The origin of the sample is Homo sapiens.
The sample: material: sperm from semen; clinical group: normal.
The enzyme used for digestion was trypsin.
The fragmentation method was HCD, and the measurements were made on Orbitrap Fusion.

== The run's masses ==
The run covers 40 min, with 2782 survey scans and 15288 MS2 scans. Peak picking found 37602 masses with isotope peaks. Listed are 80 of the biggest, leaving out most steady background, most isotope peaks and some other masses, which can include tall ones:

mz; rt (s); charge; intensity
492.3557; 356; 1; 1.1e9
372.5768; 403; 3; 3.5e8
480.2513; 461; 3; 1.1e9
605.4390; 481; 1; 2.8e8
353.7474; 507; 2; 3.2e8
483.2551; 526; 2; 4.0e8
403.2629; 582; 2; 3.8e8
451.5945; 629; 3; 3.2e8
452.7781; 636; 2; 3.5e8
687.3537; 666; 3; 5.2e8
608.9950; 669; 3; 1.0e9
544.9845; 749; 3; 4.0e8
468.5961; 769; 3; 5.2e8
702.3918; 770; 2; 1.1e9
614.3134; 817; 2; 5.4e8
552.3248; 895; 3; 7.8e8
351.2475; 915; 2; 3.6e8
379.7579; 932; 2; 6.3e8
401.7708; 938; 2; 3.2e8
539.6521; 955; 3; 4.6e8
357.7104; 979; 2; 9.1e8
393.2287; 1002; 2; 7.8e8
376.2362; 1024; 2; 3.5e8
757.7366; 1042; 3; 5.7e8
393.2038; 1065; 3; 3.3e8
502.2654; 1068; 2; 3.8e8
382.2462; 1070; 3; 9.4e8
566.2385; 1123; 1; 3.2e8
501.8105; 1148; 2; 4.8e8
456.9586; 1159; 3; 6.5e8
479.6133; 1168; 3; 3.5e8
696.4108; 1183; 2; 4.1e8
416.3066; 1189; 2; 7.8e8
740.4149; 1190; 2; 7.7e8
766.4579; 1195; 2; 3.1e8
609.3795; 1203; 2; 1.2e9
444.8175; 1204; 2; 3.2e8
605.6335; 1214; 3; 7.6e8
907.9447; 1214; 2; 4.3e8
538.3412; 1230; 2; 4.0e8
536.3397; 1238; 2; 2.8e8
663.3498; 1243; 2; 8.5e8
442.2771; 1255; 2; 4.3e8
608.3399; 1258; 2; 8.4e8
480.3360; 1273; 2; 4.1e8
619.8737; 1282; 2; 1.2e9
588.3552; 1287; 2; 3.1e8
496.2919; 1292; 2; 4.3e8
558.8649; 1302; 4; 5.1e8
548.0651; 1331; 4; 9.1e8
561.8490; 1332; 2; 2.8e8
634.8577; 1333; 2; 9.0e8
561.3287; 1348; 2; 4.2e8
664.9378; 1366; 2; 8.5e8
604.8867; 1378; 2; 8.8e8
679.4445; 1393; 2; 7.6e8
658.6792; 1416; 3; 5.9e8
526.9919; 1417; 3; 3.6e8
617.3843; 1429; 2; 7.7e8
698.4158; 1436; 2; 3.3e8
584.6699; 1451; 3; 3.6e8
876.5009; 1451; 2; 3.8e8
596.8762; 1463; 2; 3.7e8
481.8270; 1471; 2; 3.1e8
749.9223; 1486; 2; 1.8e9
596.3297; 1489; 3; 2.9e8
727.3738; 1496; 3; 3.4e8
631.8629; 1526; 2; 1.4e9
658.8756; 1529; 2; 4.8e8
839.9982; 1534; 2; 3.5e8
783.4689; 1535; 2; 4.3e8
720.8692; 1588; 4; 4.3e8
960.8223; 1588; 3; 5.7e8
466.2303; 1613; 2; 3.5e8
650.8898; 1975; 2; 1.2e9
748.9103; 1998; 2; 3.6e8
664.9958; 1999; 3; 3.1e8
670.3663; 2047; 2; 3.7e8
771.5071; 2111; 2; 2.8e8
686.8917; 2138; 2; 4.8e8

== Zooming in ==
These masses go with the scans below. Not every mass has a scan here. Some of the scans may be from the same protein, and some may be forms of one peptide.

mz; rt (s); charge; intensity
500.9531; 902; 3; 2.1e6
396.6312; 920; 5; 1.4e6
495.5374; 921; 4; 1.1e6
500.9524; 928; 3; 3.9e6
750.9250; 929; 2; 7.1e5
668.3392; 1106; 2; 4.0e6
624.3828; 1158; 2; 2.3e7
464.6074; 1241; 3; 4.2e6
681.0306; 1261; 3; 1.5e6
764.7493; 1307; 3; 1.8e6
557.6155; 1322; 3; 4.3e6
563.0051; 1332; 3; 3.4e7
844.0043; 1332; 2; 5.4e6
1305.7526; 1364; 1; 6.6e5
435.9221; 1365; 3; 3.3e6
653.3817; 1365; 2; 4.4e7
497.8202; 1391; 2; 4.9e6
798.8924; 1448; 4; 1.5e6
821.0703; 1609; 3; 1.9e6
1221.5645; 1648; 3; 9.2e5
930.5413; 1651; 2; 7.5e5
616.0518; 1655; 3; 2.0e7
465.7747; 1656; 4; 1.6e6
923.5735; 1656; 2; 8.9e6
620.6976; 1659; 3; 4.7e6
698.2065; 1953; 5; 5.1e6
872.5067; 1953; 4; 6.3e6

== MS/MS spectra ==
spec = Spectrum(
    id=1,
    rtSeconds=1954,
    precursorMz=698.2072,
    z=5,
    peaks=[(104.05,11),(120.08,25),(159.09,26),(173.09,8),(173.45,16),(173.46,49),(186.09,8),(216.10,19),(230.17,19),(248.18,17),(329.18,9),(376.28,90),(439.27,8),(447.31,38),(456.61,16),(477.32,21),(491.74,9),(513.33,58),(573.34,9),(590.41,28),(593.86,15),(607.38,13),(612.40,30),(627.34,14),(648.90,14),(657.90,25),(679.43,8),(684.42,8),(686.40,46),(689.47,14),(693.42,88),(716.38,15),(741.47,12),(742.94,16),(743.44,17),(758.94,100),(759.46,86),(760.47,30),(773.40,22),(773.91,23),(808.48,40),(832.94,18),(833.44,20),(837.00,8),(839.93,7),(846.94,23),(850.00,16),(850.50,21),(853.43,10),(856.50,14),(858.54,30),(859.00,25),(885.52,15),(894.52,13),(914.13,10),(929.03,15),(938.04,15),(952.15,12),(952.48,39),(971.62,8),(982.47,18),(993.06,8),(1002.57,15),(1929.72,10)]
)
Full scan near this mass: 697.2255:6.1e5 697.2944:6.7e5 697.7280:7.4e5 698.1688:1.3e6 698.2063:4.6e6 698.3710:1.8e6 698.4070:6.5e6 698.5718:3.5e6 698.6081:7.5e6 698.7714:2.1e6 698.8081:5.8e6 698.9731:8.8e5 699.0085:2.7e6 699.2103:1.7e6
Best hit: [TMT6plex]-VAILDDK[TMT6plex]TAMVTASQLGQTNLVFVHK[TMT6plex]
Est. probability: 0.99
Lower-ranked matches: -
Protein: Nuclear pore membrane glycoprotein 210-like (NUP210L, Q5VU65)
Fragment assignments:
376.28 y1
513.33 y2
612.40 y3
858.54 y5
971.62 y6
593.86 y8^2
686.40 y10^2
742.94 y11^2
741.47 b5
856.50 b6
607.38 b7^2
657.90 b8^2
693.42 b9^2
758.94 b10^2
808.48 b11^2
859.00 b12^2
894.52 b13^2
938.04 b14^2
648.90 b8-H2O^2
684.42 b9-H2O^2
850.00 b12-H2O^2
885.52 b13-H2O^2
929.03 b14-H2O^2
993.06 b15-H2O^2
173.09 internal TA
186.09 internal GQ
216.10 internal SQ
329.18 internal SQL
104.05 M immonium
120.08 F immonium
230.17 intact tag
743.44 y11^2 M+1
850.50 b12-H2O^2 M+1

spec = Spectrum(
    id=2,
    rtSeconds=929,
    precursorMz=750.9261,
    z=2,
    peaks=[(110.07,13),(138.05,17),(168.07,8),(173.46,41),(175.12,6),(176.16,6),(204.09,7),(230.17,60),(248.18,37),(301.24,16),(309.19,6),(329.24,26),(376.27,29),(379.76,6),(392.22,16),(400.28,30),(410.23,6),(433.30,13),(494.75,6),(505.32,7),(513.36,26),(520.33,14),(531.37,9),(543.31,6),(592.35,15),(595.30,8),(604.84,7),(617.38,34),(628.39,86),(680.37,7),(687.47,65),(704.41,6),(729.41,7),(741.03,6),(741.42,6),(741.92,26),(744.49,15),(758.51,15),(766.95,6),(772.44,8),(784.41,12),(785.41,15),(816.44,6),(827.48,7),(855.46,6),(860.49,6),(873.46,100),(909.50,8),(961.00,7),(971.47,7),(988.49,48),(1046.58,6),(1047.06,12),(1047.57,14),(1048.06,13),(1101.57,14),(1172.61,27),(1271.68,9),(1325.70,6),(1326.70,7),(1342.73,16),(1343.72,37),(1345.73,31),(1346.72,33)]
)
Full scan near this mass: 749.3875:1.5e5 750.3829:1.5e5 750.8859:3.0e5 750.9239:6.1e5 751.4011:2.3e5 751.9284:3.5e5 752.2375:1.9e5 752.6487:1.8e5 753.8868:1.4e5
Best hit: [TMT6plex]-VALN[Deamidated]GSHSEK[TMT6plex]
Est. probability: 0.99
Lower-ranked matches: -
Protein: Nuclear pore membrane glycoprotein 210-like (NUP210L, Q5VU65)
Fragment assignments:
376.27 y1
505.32 y2
592.35 y3
729.41 y4
816.44 y5
873.46 y6
988.49 y7
494.75 y7^2
1101.57 y8
1172.61 y9
329.24 b1
400.28 b2
513.36 b3
628.39 b4
772.44 b6
909.50 b7
855.46 y6-H2O
301.24 a1
741.92 precursor-H2O^2
110.07 H immonium
230.17 intact tag

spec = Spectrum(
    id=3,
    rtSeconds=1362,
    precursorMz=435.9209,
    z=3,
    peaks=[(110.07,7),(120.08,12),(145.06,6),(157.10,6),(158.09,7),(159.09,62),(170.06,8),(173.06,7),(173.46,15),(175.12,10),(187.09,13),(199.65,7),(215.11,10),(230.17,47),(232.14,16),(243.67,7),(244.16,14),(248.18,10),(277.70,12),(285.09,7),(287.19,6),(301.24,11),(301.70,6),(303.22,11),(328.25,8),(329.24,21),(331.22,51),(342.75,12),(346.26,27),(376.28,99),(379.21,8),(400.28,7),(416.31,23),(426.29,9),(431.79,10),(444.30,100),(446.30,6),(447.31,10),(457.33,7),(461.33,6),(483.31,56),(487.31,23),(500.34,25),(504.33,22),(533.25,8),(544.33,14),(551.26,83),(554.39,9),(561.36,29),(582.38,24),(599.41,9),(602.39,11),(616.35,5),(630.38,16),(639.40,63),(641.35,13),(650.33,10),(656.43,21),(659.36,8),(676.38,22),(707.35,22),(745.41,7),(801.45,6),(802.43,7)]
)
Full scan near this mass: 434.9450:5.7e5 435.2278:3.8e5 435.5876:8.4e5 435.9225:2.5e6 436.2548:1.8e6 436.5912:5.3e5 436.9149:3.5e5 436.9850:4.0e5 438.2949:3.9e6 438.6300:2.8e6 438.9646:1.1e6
Best hit: [TMT6plex]-TLWN[Deamidated]GQK[TMT6plex]
Est. probability: 0.90
Lower-ranked matches: -
Protein: Adenylyl cyclase-associated protein 1 (CAP1, Q01518)
Fragment assignments:
376.28 y1
504.33 y2
561.36 y3
676.38 y4
331.22 b1
444.30 b2
630.38 b3
745.41 b4
802.43 b5
487.31 y2-NH3
244.16 y2-NH3^2
544.33 y3-NH3
659.36 y4-NH3
426.29 b2-H2O
303.22 a1
416.31 a2
602.39 a3
145.06 internal N[Deamidated]G-CO
173.06 internal N[Deamidated]G
159.09 W immonium
230.17 intact tag

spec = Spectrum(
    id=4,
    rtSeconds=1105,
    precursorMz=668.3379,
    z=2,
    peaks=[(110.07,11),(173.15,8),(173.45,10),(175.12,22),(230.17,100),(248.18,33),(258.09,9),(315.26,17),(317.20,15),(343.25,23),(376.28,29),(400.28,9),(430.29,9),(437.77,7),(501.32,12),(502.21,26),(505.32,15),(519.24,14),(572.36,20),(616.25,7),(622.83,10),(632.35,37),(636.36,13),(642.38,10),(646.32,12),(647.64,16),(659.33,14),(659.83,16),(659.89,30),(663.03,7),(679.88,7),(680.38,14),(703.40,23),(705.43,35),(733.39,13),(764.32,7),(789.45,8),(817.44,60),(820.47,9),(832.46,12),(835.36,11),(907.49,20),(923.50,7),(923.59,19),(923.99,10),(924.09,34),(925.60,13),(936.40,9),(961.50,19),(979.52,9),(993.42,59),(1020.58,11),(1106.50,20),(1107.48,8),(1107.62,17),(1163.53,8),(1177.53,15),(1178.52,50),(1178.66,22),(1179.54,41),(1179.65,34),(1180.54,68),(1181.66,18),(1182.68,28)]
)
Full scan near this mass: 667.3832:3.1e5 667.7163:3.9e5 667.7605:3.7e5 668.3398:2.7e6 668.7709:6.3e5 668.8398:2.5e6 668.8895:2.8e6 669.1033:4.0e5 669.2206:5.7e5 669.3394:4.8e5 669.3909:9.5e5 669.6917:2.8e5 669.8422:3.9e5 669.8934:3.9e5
Best hit: [TMT6plex]-LGTAMNPC[Carbamidomethyl]SR
Est. probability: 0.99
Lower-ranked matches: -
Protein: Agouti-related protein (AGRP, O00253)
Fragment assignments:
175.12 y1
519.24 y4
764.32 y6
835.36 y7
936.40 y8
993.42 y9
343.25 b1
400.28 b2
501.32 b3
572.36 b4
703.40 b5
817.44 b6
502.21 y4-NH3
616.25 y5-NH3
315.26 a1
789.45 a6
659.33 precursor-H2O^2
659.83 precursor-NH3^2
230.17 intact tag
Probably mixed in: [TMT6plex]-SLSDTVEK[TMT6plex]/2 at m/z 668.89, with y1 376.28, b2 430.29, y2 505.32, b4 632.35, y4 705.43, b5 733.39, y5 820.47, b6 832.46, y6 907.49, b7 961.50, y7 1020.58

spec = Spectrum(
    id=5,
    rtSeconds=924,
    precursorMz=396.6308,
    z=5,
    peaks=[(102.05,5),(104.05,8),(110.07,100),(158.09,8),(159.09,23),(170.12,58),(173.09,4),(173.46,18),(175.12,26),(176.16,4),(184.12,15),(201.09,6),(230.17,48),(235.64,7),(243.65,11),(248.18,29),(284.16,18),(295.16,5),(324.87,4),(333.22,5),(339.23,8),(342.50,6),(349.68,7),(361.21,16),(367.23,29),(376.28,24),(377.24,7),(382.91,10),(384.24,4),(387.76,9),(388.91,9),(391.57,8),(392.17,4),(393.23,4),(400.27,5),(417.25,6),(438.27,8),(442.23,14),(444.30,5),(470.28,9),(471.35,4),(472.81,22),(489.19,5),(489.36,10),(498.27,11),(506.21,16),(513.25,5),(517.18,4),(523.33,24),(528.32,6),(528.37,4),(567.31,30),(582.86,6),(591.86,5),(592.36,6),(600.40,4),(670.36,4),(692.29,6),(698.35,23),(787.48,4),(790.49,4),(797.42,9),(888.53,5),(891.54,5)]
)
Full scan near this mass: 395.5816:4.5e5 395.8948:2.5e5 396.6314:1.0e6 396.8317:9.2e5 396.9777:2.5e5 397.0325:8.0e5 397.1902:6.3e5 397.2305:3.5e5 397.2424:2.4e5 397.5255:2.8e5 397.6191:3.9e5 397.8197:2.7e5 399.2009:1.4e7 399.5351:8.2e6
Best hit: [TMT6plex]-HAEMVHTGLK[TMT6plex]LER
Est. probability: 0.99
Lower-ranked matches: -
Protein: Adenylyl cyclase-associated protein 1 (CAP1, Q01518)
Fragment assignments:
175.12 y1
417.25 y3
387.76 y4^2
444.30 y5^2
472.81 y6^2
523.33 y7^2
591.86 y8^2
367.23 b1
184.12 b1^2
438.27 b2
567.31 b3
284.16 b3^2
698.35 b4
349.68 b4^2
797.42 b5
158.09 y1-NH3
582.86 y8-H2O^2
339.23 a1
670.36 a4
393.23 precursor-NH3^5
173.09 internal AE-CO
201.09 internal AE
471.35 internal LK[TMT6plex]
528.37 internal GLK[TMT6plex]
102.05 E immonium
104.05 M immonium
110.07 H immonium
230.17 intact tag
592.36 y8^2 M+1

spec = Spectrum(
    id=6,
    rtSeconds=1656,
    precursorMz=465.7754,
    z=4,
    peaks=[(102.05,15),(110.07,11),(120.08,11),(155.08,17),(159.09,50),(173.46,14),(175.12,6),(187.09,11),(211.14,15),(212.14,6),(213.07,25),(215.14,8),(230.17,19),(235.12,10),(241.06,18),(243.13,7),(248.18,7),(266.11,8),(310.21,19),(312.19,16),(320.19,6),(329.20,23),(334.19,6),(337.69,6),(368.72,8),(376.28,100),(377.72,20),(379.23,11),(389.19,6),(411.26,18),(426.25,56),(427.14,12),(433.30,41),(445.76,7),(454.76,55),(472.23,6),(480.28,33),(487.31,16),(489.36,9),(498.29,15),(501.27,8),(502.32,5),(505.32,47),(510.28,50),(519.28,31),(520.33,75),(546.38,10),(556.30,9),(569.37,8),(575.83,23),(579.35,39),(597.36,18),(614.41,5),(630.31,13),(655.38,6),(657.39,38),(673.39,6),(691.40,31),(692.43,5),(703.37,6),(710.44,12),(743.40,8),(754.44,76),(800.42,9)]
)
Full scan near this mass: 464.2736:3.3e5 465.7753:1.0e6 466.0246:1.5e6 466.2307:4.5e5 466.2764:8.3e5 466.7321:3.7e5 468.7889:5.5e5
Best hit: TPLVSVLLEGPPHSGK[TMT6plex]
Est. probability: 0.99
Lower-ranked matches: -
Protein: Vesicle-fusing ATPase (NSF, P46459)
Fragment assignments:
376.28 y1
433.30 y2
520.33 y3
657.39 y4
329.20 y4^2
754.44 y5
377.72 y5^2
426.25 y6^2
454.76 y7^2
519.28 y8^2
575.83 y9^2
312.19 b3
411.26 b4
498.29 b5
597.36 b6
710.44 b7
502.32 y3-H2O
320.19 y4-H2O^2
368.72 y5-H2O^2
445.76 y7-H2O^2
510.28 y8-H2O^2
673.39 y11-NH3^2
480.28 b5-H2O
579.35 b6-H2O
692.43 b7-H2O
569.37 a6
155.08 internal GP
211.14 internal PL
215.14 internal LE-CO
235.12 internal PH
243.13 internal LE
310.21 internal PLV
389.19 internal GPPH
102.05 E immonium
110.07 H immonium
230.17 intact tag

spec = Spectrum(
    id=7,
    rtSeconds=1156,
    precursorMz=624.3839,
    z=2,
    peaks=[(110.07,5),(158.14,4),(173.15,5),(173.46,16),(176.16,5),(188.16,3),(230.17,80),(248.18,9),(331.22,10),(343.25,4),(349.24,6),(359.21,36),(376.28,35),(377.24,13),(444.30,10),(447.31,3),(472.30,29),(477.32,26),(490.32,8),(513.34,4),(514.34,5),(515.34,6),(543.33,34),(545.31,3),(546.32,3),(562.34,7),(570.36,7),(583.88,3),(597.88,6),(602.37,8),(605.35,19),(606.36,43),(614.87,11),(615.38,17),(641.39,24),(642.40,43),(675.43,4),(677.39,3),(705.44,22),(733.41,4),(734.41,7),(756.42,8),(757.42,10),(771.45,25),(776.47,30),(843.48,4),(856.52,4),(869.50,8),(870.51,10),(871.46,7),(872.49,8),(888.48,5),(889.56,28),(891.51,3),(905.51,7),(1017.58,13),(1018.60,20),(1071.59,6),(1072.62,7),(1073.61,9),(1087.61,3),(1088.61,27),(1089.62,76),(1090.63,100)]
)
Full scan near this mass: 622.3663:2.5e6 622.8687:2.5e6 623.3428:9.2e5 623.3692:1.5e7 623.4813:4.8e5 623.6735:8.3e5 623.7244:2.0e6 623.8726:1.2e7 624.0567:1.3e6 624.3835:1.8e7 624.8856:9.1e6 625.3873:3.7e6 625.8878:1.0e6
Best hit: [TMT6plex]-ELAVETK[TMT6plex]
Est. probability: 0.99
Lower-ranked matches: -
Protein: Vesicle-fusing ATPase (NSF, P46459)
Fragment assignments:
376.28 y1
477.32 y2
606.36 y3
705.44 y4
776.47 y5
889.56 y6
359.21 b1
472.30 b2
543.33 b3
642.40 b4
771.45 b5
872.49 b6
331.22 a1
444.30 a2
515.34 a3
615.38 precursor-H2O^2
230.17 intact tag

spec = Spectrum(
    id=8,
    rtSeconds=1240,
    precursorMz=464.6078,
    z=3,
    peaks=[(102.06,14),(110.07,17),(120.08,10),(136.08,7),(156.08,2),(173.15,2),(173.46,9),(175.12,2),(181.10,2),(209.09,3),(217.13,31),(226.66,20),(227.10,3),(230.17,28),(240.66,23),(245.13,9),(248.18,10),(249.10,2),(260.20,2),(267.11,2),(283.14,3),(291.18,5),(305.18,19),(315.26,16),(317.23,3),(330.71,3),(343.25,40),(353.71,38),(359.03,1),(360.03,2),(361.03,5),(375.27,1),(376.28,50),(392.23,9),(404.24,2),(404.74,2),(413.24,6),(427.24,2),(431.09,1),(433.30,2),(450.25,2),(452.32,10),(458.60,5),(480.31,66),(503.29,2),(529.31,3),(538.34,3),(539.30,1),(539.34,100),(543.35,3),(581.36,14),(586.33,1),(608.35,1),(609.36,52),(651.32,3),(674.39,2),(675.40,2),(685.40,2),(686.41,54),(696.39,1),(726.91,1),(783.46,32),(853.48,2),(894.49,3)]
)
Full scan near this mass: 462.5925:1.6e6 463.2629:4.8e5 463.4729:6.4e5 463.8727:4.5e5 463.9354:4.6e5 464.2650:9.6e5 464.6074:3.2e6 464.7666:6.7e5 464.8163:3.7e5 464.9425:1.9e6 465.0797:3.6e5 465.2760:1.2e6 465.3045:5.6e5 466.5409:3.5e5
Best hit: [TMT6plex]-IHEPFYK[TMT6plex]
Est. probability: 0.99
Lower-ranked matches: -
Protein: Nuclear pore membrane glycoprotein 210-like (NUP210L, Q5VU65)
Fragment assignments:
376.28 y1
539.34 y2
686.41 y3
783.46 y4
392.23 y4^2
343.25 b1
480.31 b2
240.66 b2^2
609.36 b3
305.18 b3^2
353.71 b4^2
853.48 b5
427.24 b5^2
894.49 y5-H2O
315.26 a1
452.32 a2
581.36 a3
458.60 precursor-H2O^3
209.09 internal EP-H2O
217.13 internal PF-CO
227.10 internal EP
245.13 internal PF
249.10 internal HE-H2O
267.11 internal HE
102.06 E immonium
110.07 H immonium
120.08 F immonium
136.08 Y immonium
230.17 intact tag

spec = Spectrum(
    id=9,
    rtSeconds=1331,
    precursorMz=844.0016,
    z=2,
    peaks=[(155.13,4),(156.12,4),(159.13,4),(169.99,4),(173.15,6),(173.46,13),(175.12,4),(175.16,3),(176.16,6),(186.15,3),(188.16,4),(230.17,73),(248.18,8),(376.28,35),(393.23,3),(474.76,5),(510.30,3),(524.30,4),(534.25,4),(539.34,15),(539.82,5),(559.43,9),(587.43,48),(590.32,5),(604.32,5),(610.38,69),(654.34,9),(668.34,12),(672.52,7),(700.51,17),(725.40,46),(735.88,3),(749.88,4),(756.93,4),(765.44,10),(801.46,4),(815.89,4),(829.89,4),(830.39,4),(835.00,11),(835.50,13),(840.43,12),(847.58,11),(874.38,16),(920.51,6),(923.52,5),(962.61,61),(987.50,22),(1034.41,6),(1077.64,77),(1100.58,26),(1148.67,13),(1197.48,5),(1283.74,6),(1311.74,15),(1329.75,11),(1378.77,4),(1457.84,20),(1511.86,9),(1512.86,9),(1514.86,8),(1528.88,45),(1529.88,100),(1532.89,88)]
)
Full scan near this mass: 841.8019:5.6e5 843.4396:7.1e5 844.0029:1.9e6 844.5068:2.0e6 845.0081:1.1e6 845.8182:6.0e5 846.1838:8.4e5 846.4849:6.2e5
Best hit: [TMT6plex]-K[TMT6plex]IFDDAYK[TMT6plex]
Est. probability: 0.99
Lower-ranked matches: -
Protein: Vesicle-fusing ATPase (NSF, P46459)
Fragment assignments:
376.28 y1
539.34 y2
610.38 y3
725.40 y4
840.43 y5
987.50 y6
1100.58 y7
587.43 b1
700.51 b2
847.58 b3
962.61 b4
1077.64 b5
1148.67 b6
1311.74 b7
559.43 a1
672.52 a2
1283.74 a7
835.00 precursor-H2O^2
230.17 intact tag
835.50 precursor-H2O^2 M+1

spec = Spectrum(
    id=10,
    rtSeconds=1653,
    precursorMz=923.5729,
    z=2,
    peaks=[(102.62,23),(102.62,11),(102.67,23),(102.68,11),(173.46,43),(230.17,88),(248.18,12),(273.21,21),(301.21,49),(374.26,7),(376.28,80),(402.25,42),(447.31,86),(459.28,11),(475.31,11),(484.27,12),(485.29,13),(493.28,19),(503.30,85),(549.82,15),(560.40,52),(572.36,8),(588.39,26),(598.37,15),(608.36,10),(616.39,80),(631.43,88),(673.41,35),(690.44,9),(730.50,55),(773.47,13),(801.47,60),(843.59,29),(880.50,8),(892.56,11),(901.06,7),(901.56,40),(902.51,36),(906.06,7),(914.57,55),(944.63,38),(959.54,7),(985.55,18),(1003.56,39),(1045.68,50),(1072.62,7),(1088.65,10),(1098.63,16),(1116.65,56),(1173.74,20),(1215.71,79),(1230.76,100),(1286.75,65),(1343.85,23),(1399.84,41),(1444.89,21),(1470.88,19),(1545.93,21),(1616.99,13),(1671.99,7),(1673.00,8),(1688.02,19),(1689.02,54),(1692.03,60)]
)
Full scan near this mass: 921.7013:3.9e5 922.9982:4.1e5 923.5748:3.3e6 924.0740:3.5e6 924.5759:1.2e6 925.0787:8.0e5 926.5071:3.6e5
Best hit: [TMT6plex]-ATTIGQTTLVAIAK[TMT6plex]
Est. probability: 0.99
Lower-ranked matches: -
Protein: Nuclear pore membrane glycoprotein 210-like (NUP210L, Q5VU65)
Fragment assignments:
376.28 y1
447.31 y2
560.40 y3
631.43 y4
730.50 y5
843.59 y6
944.63 y7
1045.68 y8
1173.74 y9
1230.76 y10
1343.85 y11
1444.89 y12
1545.93 y13
773.47 y13^2
301.21 b1
402.25 b2
503.30 b3
616.39 b4
673.41 b5
801.47 b6
902.51 b7
1003.56 b8
1116.65 b9
1215.71 b10
1286.75 b11
1399.84 b12
1470.88 b13
485.29 b3-H2O
598.37 b4-H2O
985.55 b8-H2O
1098.63 b9-H2O
273.21 a1
374.26 a2
475.31 a3
588.39 a4
1088.65 a9
914.57 precursor-H2O^2
230.17 intact tag

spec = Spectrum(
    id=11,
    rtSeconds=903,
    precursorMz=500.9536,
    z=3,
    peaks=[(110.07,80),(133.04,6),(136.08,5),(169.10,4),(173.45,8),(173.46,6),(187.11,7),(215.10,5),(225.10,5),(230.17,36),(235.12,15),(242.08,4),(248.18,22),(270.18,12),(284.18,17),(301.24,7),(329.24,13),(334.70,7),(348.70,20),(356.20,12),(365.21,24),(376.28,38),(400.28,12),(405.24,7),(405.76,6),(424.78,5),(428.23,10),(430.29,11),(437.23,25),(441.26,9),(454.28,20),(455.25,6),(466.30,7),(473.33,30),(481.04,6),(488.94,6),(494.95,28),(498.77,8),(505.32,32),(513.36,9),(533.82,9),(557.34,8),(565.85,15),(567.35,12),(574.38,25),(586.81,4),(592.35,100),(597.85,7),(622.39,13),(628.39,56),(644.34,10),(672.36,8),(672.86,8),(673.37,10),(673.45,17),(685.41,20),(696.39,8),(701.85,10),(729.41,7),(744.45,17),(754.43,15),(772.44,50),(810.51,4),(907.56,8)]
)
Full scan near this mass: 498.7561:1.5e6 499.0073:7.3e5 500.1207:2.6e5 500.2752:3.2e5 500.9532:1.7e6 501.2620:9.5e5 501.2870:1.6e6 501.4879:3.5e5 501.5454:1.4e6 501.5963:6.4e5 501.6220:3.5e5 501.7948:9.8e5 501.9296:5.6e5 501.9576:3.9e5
The same neutral mass as scan 2, at another charge and at about the same time. Shared peaks include scan 2's b2, b3, b4, b6, y1, y2, y3 and y4.
Best hit: [TMT6plex]-VALN[Deamidated]GSHSEK[TMT6plex]
Est. probability: 0.99
Lower-ranked matches: -
Protein: Nuclear pore membrane glycoprotein 210-like (NUP210L, Q5VU65)
Fragment assignments:
376.28 y1
505.32 y2
592.35 y3
729.41 y4
365.21 y4^2
437.23 y6^2
586.81 y9^2
329.24 b1
400.28 b2
513.36 b3
628.39 b4
685.41 b5
772.44 b6
455.25 b7^2
498.77 b8^2
356.20 y4-H2O^2
428.23 y6-H2O^2
754.43 b6-H2O
301.24 a1
744.45 a6
494.95 precursor-H2O^3
225.10 internal SH
110.07 H immonium
230.17 intact tag

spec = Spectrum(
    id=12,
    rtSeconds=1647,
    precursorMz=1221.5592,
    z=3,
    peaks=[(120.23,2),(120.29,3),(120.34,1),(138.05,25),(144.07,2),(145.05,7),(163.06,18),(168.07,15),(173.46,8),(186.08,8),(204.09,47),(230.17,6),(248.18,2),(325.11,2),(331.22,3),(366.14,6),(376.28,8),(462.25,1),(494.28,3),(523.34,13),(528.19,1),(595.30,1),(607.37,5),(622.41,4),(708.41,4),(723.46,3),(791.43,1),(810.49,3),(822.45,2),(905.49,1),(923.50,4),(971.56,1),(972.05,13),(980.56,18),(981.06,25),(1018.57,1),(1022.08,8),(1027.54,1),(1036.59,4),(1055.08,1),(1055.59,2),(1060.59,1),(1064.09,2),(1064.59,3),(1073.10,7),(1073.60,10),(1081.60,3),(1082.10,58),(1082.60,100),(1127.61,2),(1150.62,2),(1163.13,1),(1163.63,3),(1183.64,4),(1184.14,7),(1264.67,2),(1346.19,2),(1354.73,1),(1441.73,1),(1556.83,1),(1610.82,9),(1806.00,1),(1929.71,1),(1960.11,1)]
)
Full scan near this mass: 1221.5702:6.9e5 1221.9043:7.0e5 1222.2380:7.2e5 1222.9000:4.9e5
Best hit: [TMT6plex]-TYLTNTLNSTVFK[TMT6plex] with an N-glycan of about 1703 Da, composition not settled
Est. probability: 0.90
Lower-ranked matches: -
Protein: Nuclear pore membrane glycoprotein 210-like (NUP210L, Q5VU65)
Fragment assignments:
376.28 y1
523.34 y2
622.41 y3
723.46 y4
810.49 y5
331.22 b1
494.28 b2
607.37 b3
708.41 b4
822.45 b5
923.50 b6
1036.59 b7
1150.62 b8
905.49 b6-H2O
1018.57 b7-H2O
138.05 oxonium HexNAc fragment
144.07 oxonium HexNAc fragment
168.07 oxonium HexNAc-2H2O
186.08 oxonium HexNAc-H2O
204.09 oxonium HexNAc
366.14 oxonium HexHexNAc
528.19 oxonium Hex2HexNAc
980.56 Y0^2
1082.10 Y1^2
1183.64 Y2^2
1264.67 Y3^2
1960.11 Y0
230.17 intact tag
981.06 Y0^2 M+1
1082.60 Y1^2 M+1
1184.14 Y2^2 M+1

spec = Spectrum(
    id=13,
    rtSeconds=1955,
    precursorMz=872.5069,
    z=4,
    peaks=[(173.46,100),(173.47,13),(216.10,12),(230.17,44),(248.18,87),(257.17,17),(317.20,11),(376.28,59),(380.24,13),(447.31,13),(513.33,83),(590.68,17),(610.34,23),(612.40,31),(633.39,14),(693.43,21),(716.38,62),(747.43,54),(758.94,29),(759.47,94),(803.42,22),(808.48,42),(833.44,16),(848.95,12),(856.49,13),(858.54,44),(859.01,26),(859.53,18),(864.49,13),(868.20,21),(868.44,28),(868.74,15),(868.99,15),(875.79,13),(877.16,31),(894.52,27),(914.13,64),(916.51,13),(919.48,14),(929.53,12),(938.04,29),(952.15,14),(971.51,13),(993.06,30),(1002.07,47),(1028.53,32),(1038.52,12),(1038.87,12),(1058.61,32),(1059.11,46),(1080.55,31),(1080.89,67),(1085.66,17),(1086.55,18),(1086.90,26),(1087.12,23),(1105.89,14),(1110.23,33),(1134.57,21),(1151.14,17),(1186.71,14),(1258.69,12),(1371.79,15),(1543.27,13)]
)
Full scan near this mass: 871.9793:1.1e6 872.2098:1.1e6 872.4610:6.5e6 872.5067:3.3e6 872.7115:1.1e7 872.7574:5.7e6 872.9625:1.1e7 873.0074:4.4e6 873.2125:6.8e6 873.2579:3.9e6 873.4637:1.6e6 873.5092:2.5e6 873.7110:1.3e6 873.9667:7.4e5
Same neutral mass as scan 1, at another charge and at about the same time. The peaks in common include that scan's b11^2, b12^2, b13^2, b14^2, y1, y2, y3 and y5.
Best hit: [TMT6plex]-VAILDDK[TMT6plex]TAMVTASQLGQTNLVFVHK[TMT6plex]
Est. probability: 0.99
Lower-ranked matches: -
Protein: Nuclear pore membrane glycoprotein 210-like (NUP210L, Q5VU65)
Fragment assignments:
376.28 y1
513.33 y2
257.17 y2^2
612.40 y3
759.47 y4
380.24 y4^2
858.54 y5
1085.66 y7
1186.71 y8
1371.79 y10
856.49 b6
693.43 b9^2
758.94 b10^2
808.48 b11^2
859.01 b12^2
894.52 b13^2
938.04 b14^2
1002.07 b15^2
1058.61 b16^2
1087.12 b17^2
1151.14 b18^2
1258.69 b20^2
929.53 b14-NH3^2
993.06 b15-H2O^2
216.10 internal SQ
230.17 intact tag
1059.11 b16^2 M+1

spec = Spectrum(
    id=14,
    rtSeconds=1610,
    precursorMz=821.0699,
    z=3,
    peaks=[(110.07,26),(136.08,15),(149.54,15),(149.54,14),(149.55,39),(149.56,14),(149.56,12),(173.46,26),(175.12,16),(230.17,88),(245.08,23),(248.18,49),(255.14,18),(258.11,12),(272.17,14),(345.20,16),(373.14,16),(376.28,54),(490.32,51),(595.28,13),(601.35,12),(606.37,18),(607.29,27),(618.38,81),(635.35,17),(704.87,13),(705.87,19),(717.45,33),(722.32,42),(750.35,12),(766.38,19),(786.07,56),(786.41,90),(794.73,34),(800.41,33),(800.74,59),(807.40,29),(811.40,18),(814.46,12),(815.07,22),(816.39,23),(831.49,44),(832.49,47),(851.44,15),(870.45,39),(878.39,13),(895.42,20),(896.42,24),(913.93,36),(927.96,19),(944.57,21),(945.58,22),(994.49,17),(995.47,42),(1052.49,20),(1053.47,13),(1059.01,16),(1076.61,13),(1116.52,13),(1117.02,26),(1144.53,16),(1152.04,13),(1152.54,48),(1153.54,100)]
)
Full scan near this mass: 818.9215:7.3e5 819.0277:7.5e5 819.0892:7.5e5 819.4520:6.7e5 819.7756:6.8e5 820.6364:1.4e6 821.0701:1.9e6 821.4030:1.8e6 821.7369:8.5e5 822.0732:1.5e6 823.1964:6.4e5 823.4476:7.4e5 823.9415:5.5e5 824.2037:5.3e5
Best hit: [TMT6plex]-DFDDSLEK[TMT6plex]C[Carbamidomethyl]EEYLSPR
Est. probability: 0.99
Lower-ranked matches: -
Protein: Spermatogenesis-associated protein 6 (SPATA6, Q9NWH7)
Fragment assignments:
175.12 y1
272.17 y2
635.35 y5
1053.47 y8
705.87 y9^2
870.45 y12^2
927.96 y13^2
1059.01 y15^2
345.20 b1
607.29 b3
722.32 b4
704.87 b8^2
913.93 b11^2
255.14 y2-NH3
815.07 precursor-H2O^3
136.08 Y immonium
230.17 intact tag

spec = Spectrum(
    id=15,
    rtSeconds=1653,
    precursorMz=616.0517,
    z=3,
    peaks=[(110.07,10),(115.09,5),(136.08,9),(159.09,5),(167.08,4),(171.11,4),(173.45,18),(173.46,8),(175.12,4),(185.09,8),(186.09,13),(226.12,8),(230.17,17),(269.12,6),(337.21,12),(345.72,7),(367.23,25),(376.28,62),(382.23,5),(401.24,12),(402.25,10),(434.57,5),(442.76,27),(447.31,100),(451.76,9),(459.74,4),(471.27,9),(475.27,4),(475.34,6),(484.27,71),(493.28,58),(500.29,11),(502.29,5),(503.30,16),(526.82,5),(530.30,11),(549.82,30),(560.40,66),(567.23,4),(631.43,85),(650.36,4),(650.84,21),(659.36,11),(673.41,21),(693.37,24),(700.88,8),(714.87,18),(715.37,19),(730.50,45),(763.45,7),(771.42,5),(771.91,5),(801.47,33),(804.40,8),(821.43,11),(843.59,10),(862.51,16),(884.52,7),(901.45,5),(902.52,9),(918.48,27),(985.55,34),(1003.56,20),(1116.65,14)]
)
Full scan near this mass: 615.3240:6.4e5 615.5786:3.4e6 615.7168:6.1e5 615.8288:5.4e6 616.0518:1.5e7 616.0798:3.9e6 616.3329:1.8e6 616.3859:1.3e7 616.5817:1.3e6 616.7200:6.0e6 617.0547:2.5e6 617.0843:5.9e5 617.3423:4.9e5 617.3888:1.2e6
The same neutral mass as scan 10, in a different charge state and at about the same time. Shared peaks include that scan's b8, b9, y1, y2, y3, y4, y5 and y6.
Best hit: [TMT6plex]-ATTIGQTTLVAIAK[TMT6plex]
Est. probability: 0.99
Lower-ranked matches: -
Protein: Nuclear pore membrane glycoprotein 210-like (NUP210L, Q5VU65)
Fragment assignments:
376.28 y1
447.31 y2
560.40 y3
631.43 y4
730.50 y5
843.59 y6
503.30 b3
673.41 b5
801.47 b6
1003.56 b8
1116.65 b9
985.55 b8-H2O
171.11 internal IG
186.09 internal GQ
230.17 intact tag
Probably mixed in: [TMT6plex]-HPWIVHWDQLPQYQLNR/4 at m/z 615.58, with y1 175.12, y3 402.25, y4 530.30, b3 650.36, y5 693.37, b4 763.45, y6 821.43, b5 862.51, y7 918.48

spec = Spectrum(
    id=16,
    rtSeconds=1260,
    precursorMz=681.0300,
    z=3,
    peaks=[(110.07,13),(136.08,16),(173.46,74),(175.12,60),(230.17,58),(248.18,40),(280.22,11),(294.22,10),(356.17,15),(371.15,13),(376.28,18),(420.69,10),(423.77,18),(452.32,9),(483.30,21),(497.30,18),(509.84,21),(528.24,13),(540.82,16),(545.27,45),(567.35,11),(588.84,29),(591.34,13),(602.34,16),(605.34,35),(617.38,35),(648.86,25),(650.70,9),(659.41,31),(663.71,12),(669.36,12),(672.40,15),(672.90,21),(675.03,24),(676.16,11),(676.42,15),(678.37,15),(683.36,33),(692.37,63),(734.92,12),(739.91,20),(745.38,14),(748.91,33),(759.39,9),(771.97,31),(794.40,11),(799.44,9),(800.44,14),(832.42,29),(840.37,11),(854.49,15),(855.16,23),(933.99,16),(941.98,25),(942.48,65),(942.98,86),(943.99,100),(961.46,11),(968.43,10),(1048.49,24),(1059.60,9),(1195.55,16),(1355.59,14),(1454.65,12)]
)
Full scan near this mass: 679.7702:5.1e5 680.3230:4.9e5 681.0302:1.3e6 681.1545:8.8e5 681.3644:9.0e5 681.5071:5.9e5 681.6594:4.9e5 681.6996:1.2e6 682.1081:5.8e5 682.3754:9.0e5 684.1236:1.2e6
Best hit: [TMT6plex]-K[TMT6plex]VC[Carbamidomethyl]FSESSLPTGDR
Est. probability: 0.99
Lower-ranked matches: -
Protein: Speriolin-like protein (SPATC1L, Q9H0A9)
Fragment assignments:
175.12 y1
545.27 y5
745.38 y7
832.42 y8
961.46 y9
1048.49 y10
1195.55 y11
1355.59 y12
1454.65 y13
294.22 b1^2
423.77 b3^2
497.30 b4^2
540.82 b5^2
605.34 b6^2
648.86 b7^2
692.37 b8^2
748.91 b9^2
933.99 b13^2
528.24 y5-NH3
683.36 b8-H2O^2
739.91 b9-H2O^2
675.03 precursor-H2O^3
371.15 internal PTGD
230.17 intact tag

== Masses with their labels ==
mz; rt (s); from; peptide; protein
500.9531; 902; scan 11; [TMT6plex]-VALN[Deamidated]GSHSEK[TMT6plex]; NUP210L
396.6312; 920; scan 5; [TMT6plex]-HAEMVHTGLK[TMT6plex]LER; CAP1
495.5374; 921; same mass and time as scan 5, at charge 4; [TMT6plex]-HAEMVHTGLK[TMT6plex]LER; CAP1
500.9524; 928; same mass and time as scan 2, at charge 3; [TMT6plex]-VALN[Deamidated]GSHSEK[TMT6plex]; NUP210L
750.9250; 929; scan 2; [TMT6plex]-VALN[Deamidated]GSHSEK[TMT6plex]; NUP210L
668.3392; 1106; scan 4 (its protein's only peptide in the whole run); [TMT6plex]-LGTAMNPC[Carbamidomethyl]SR; AGRP (rests on one peptide)
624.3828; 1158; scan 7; [TMT6plex]-ELAVETK[TMT6plex]; NSF
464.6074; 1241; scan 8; [TMT6plex]-IHEPFYK[TMT6plex]; NUP210L
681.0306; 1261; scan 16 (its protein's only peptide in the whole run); [TMT6plex]-K[TMT6plex]VC[Carbamidomethyl]FSESSLPTGDR; SPATC1L (rests on one peptide)
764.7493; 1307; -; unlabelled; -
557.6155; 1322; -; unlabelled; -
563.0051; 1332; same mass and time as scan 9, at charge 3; [TMT6plex]-K[TMT6plex]IFDDAYK[TMT6plex]; NSF
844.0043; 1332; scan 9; [TMT6plex]-K[TMT6plex]IFDDAYK[TMT6plex]; NSF
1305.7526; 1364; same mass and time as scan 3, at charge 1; [TMT6plex]-TLWN[Deamidated]GQK[TMT6plex]; CAP1
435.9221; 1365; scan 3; [TMT6plex]-TLWN[Deamidated]GQK[TMT6plex]; CAP1
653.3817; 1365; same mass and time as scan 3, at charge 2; [TMT6plex]-TLWN[Deamidated]GQK[TMT6plex]; CAP1
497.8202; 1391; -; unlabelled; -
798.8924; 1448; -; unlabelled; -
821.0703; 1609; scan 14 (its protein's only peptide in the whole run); [TMT6plex]-DFDDSLEK[TMT6plex]C[Carbamidomethyl]EEYLSPR; SPATA6 (rests on one peptide)
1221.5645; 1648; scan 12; [TMT6plex]-TYLTNTLNSTVFK[TMT6plex] plus an N-glycan near 1703 Da; its composition is open; NUP210L
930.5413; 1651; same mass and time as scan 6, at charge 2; TPLVSVLLEGPPHSGK[TMT6plex]; NSF
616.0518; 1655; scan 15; [TMT6plex]-ATTIGQTTLVAIAK[TMT6plex]; NUP210L
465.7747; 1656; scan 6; TPLVSVLLEGPPHSGK[TMT6plex]; NSF
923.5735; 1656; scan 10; [TMT6plex]-ATTIGQTTLVAIAK[TMT6plex]; NUP210L
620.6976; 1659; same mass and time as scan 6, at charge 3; TPLVSVLLEGPPHSGK[TMT6plex]; NSF
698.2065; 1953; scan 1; [TMT6plex]-VAILDDK[TMT6plex]TAMVTASQLGQTNLVFVHK[TMT6plex]; NUP210L
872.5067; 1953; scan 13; [TMT6plex]-VAILDDK[TMT6plex]TAMVTASQLGQTNLVFVHK[TMT6plex]; NUP210L

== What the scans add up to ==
- Scans 1, 2, 8, 10, 11, 12, 13 and 15: 5 peptides of Nuclear pore membrane glycoprotein 210-like (NUP210L, Q5VU65). These scans cover residues 233-239, 301-336, 1052-1065 and 1568-1580 of its 1888 residues.
- Scans 3 and 5: 2 peptides of Adenylyl cyclase-associated protein 1 (CAP1, Q01518). These scans cover residues 72-84 and 459-465 of its 475 residues.
- Scans 6, 7 and 9: 3 peptides of Vesicle-fusing ATPase (NSF, P46459). These scans cover residues 428-434, 534-549 and 587-594 of its 744 residues.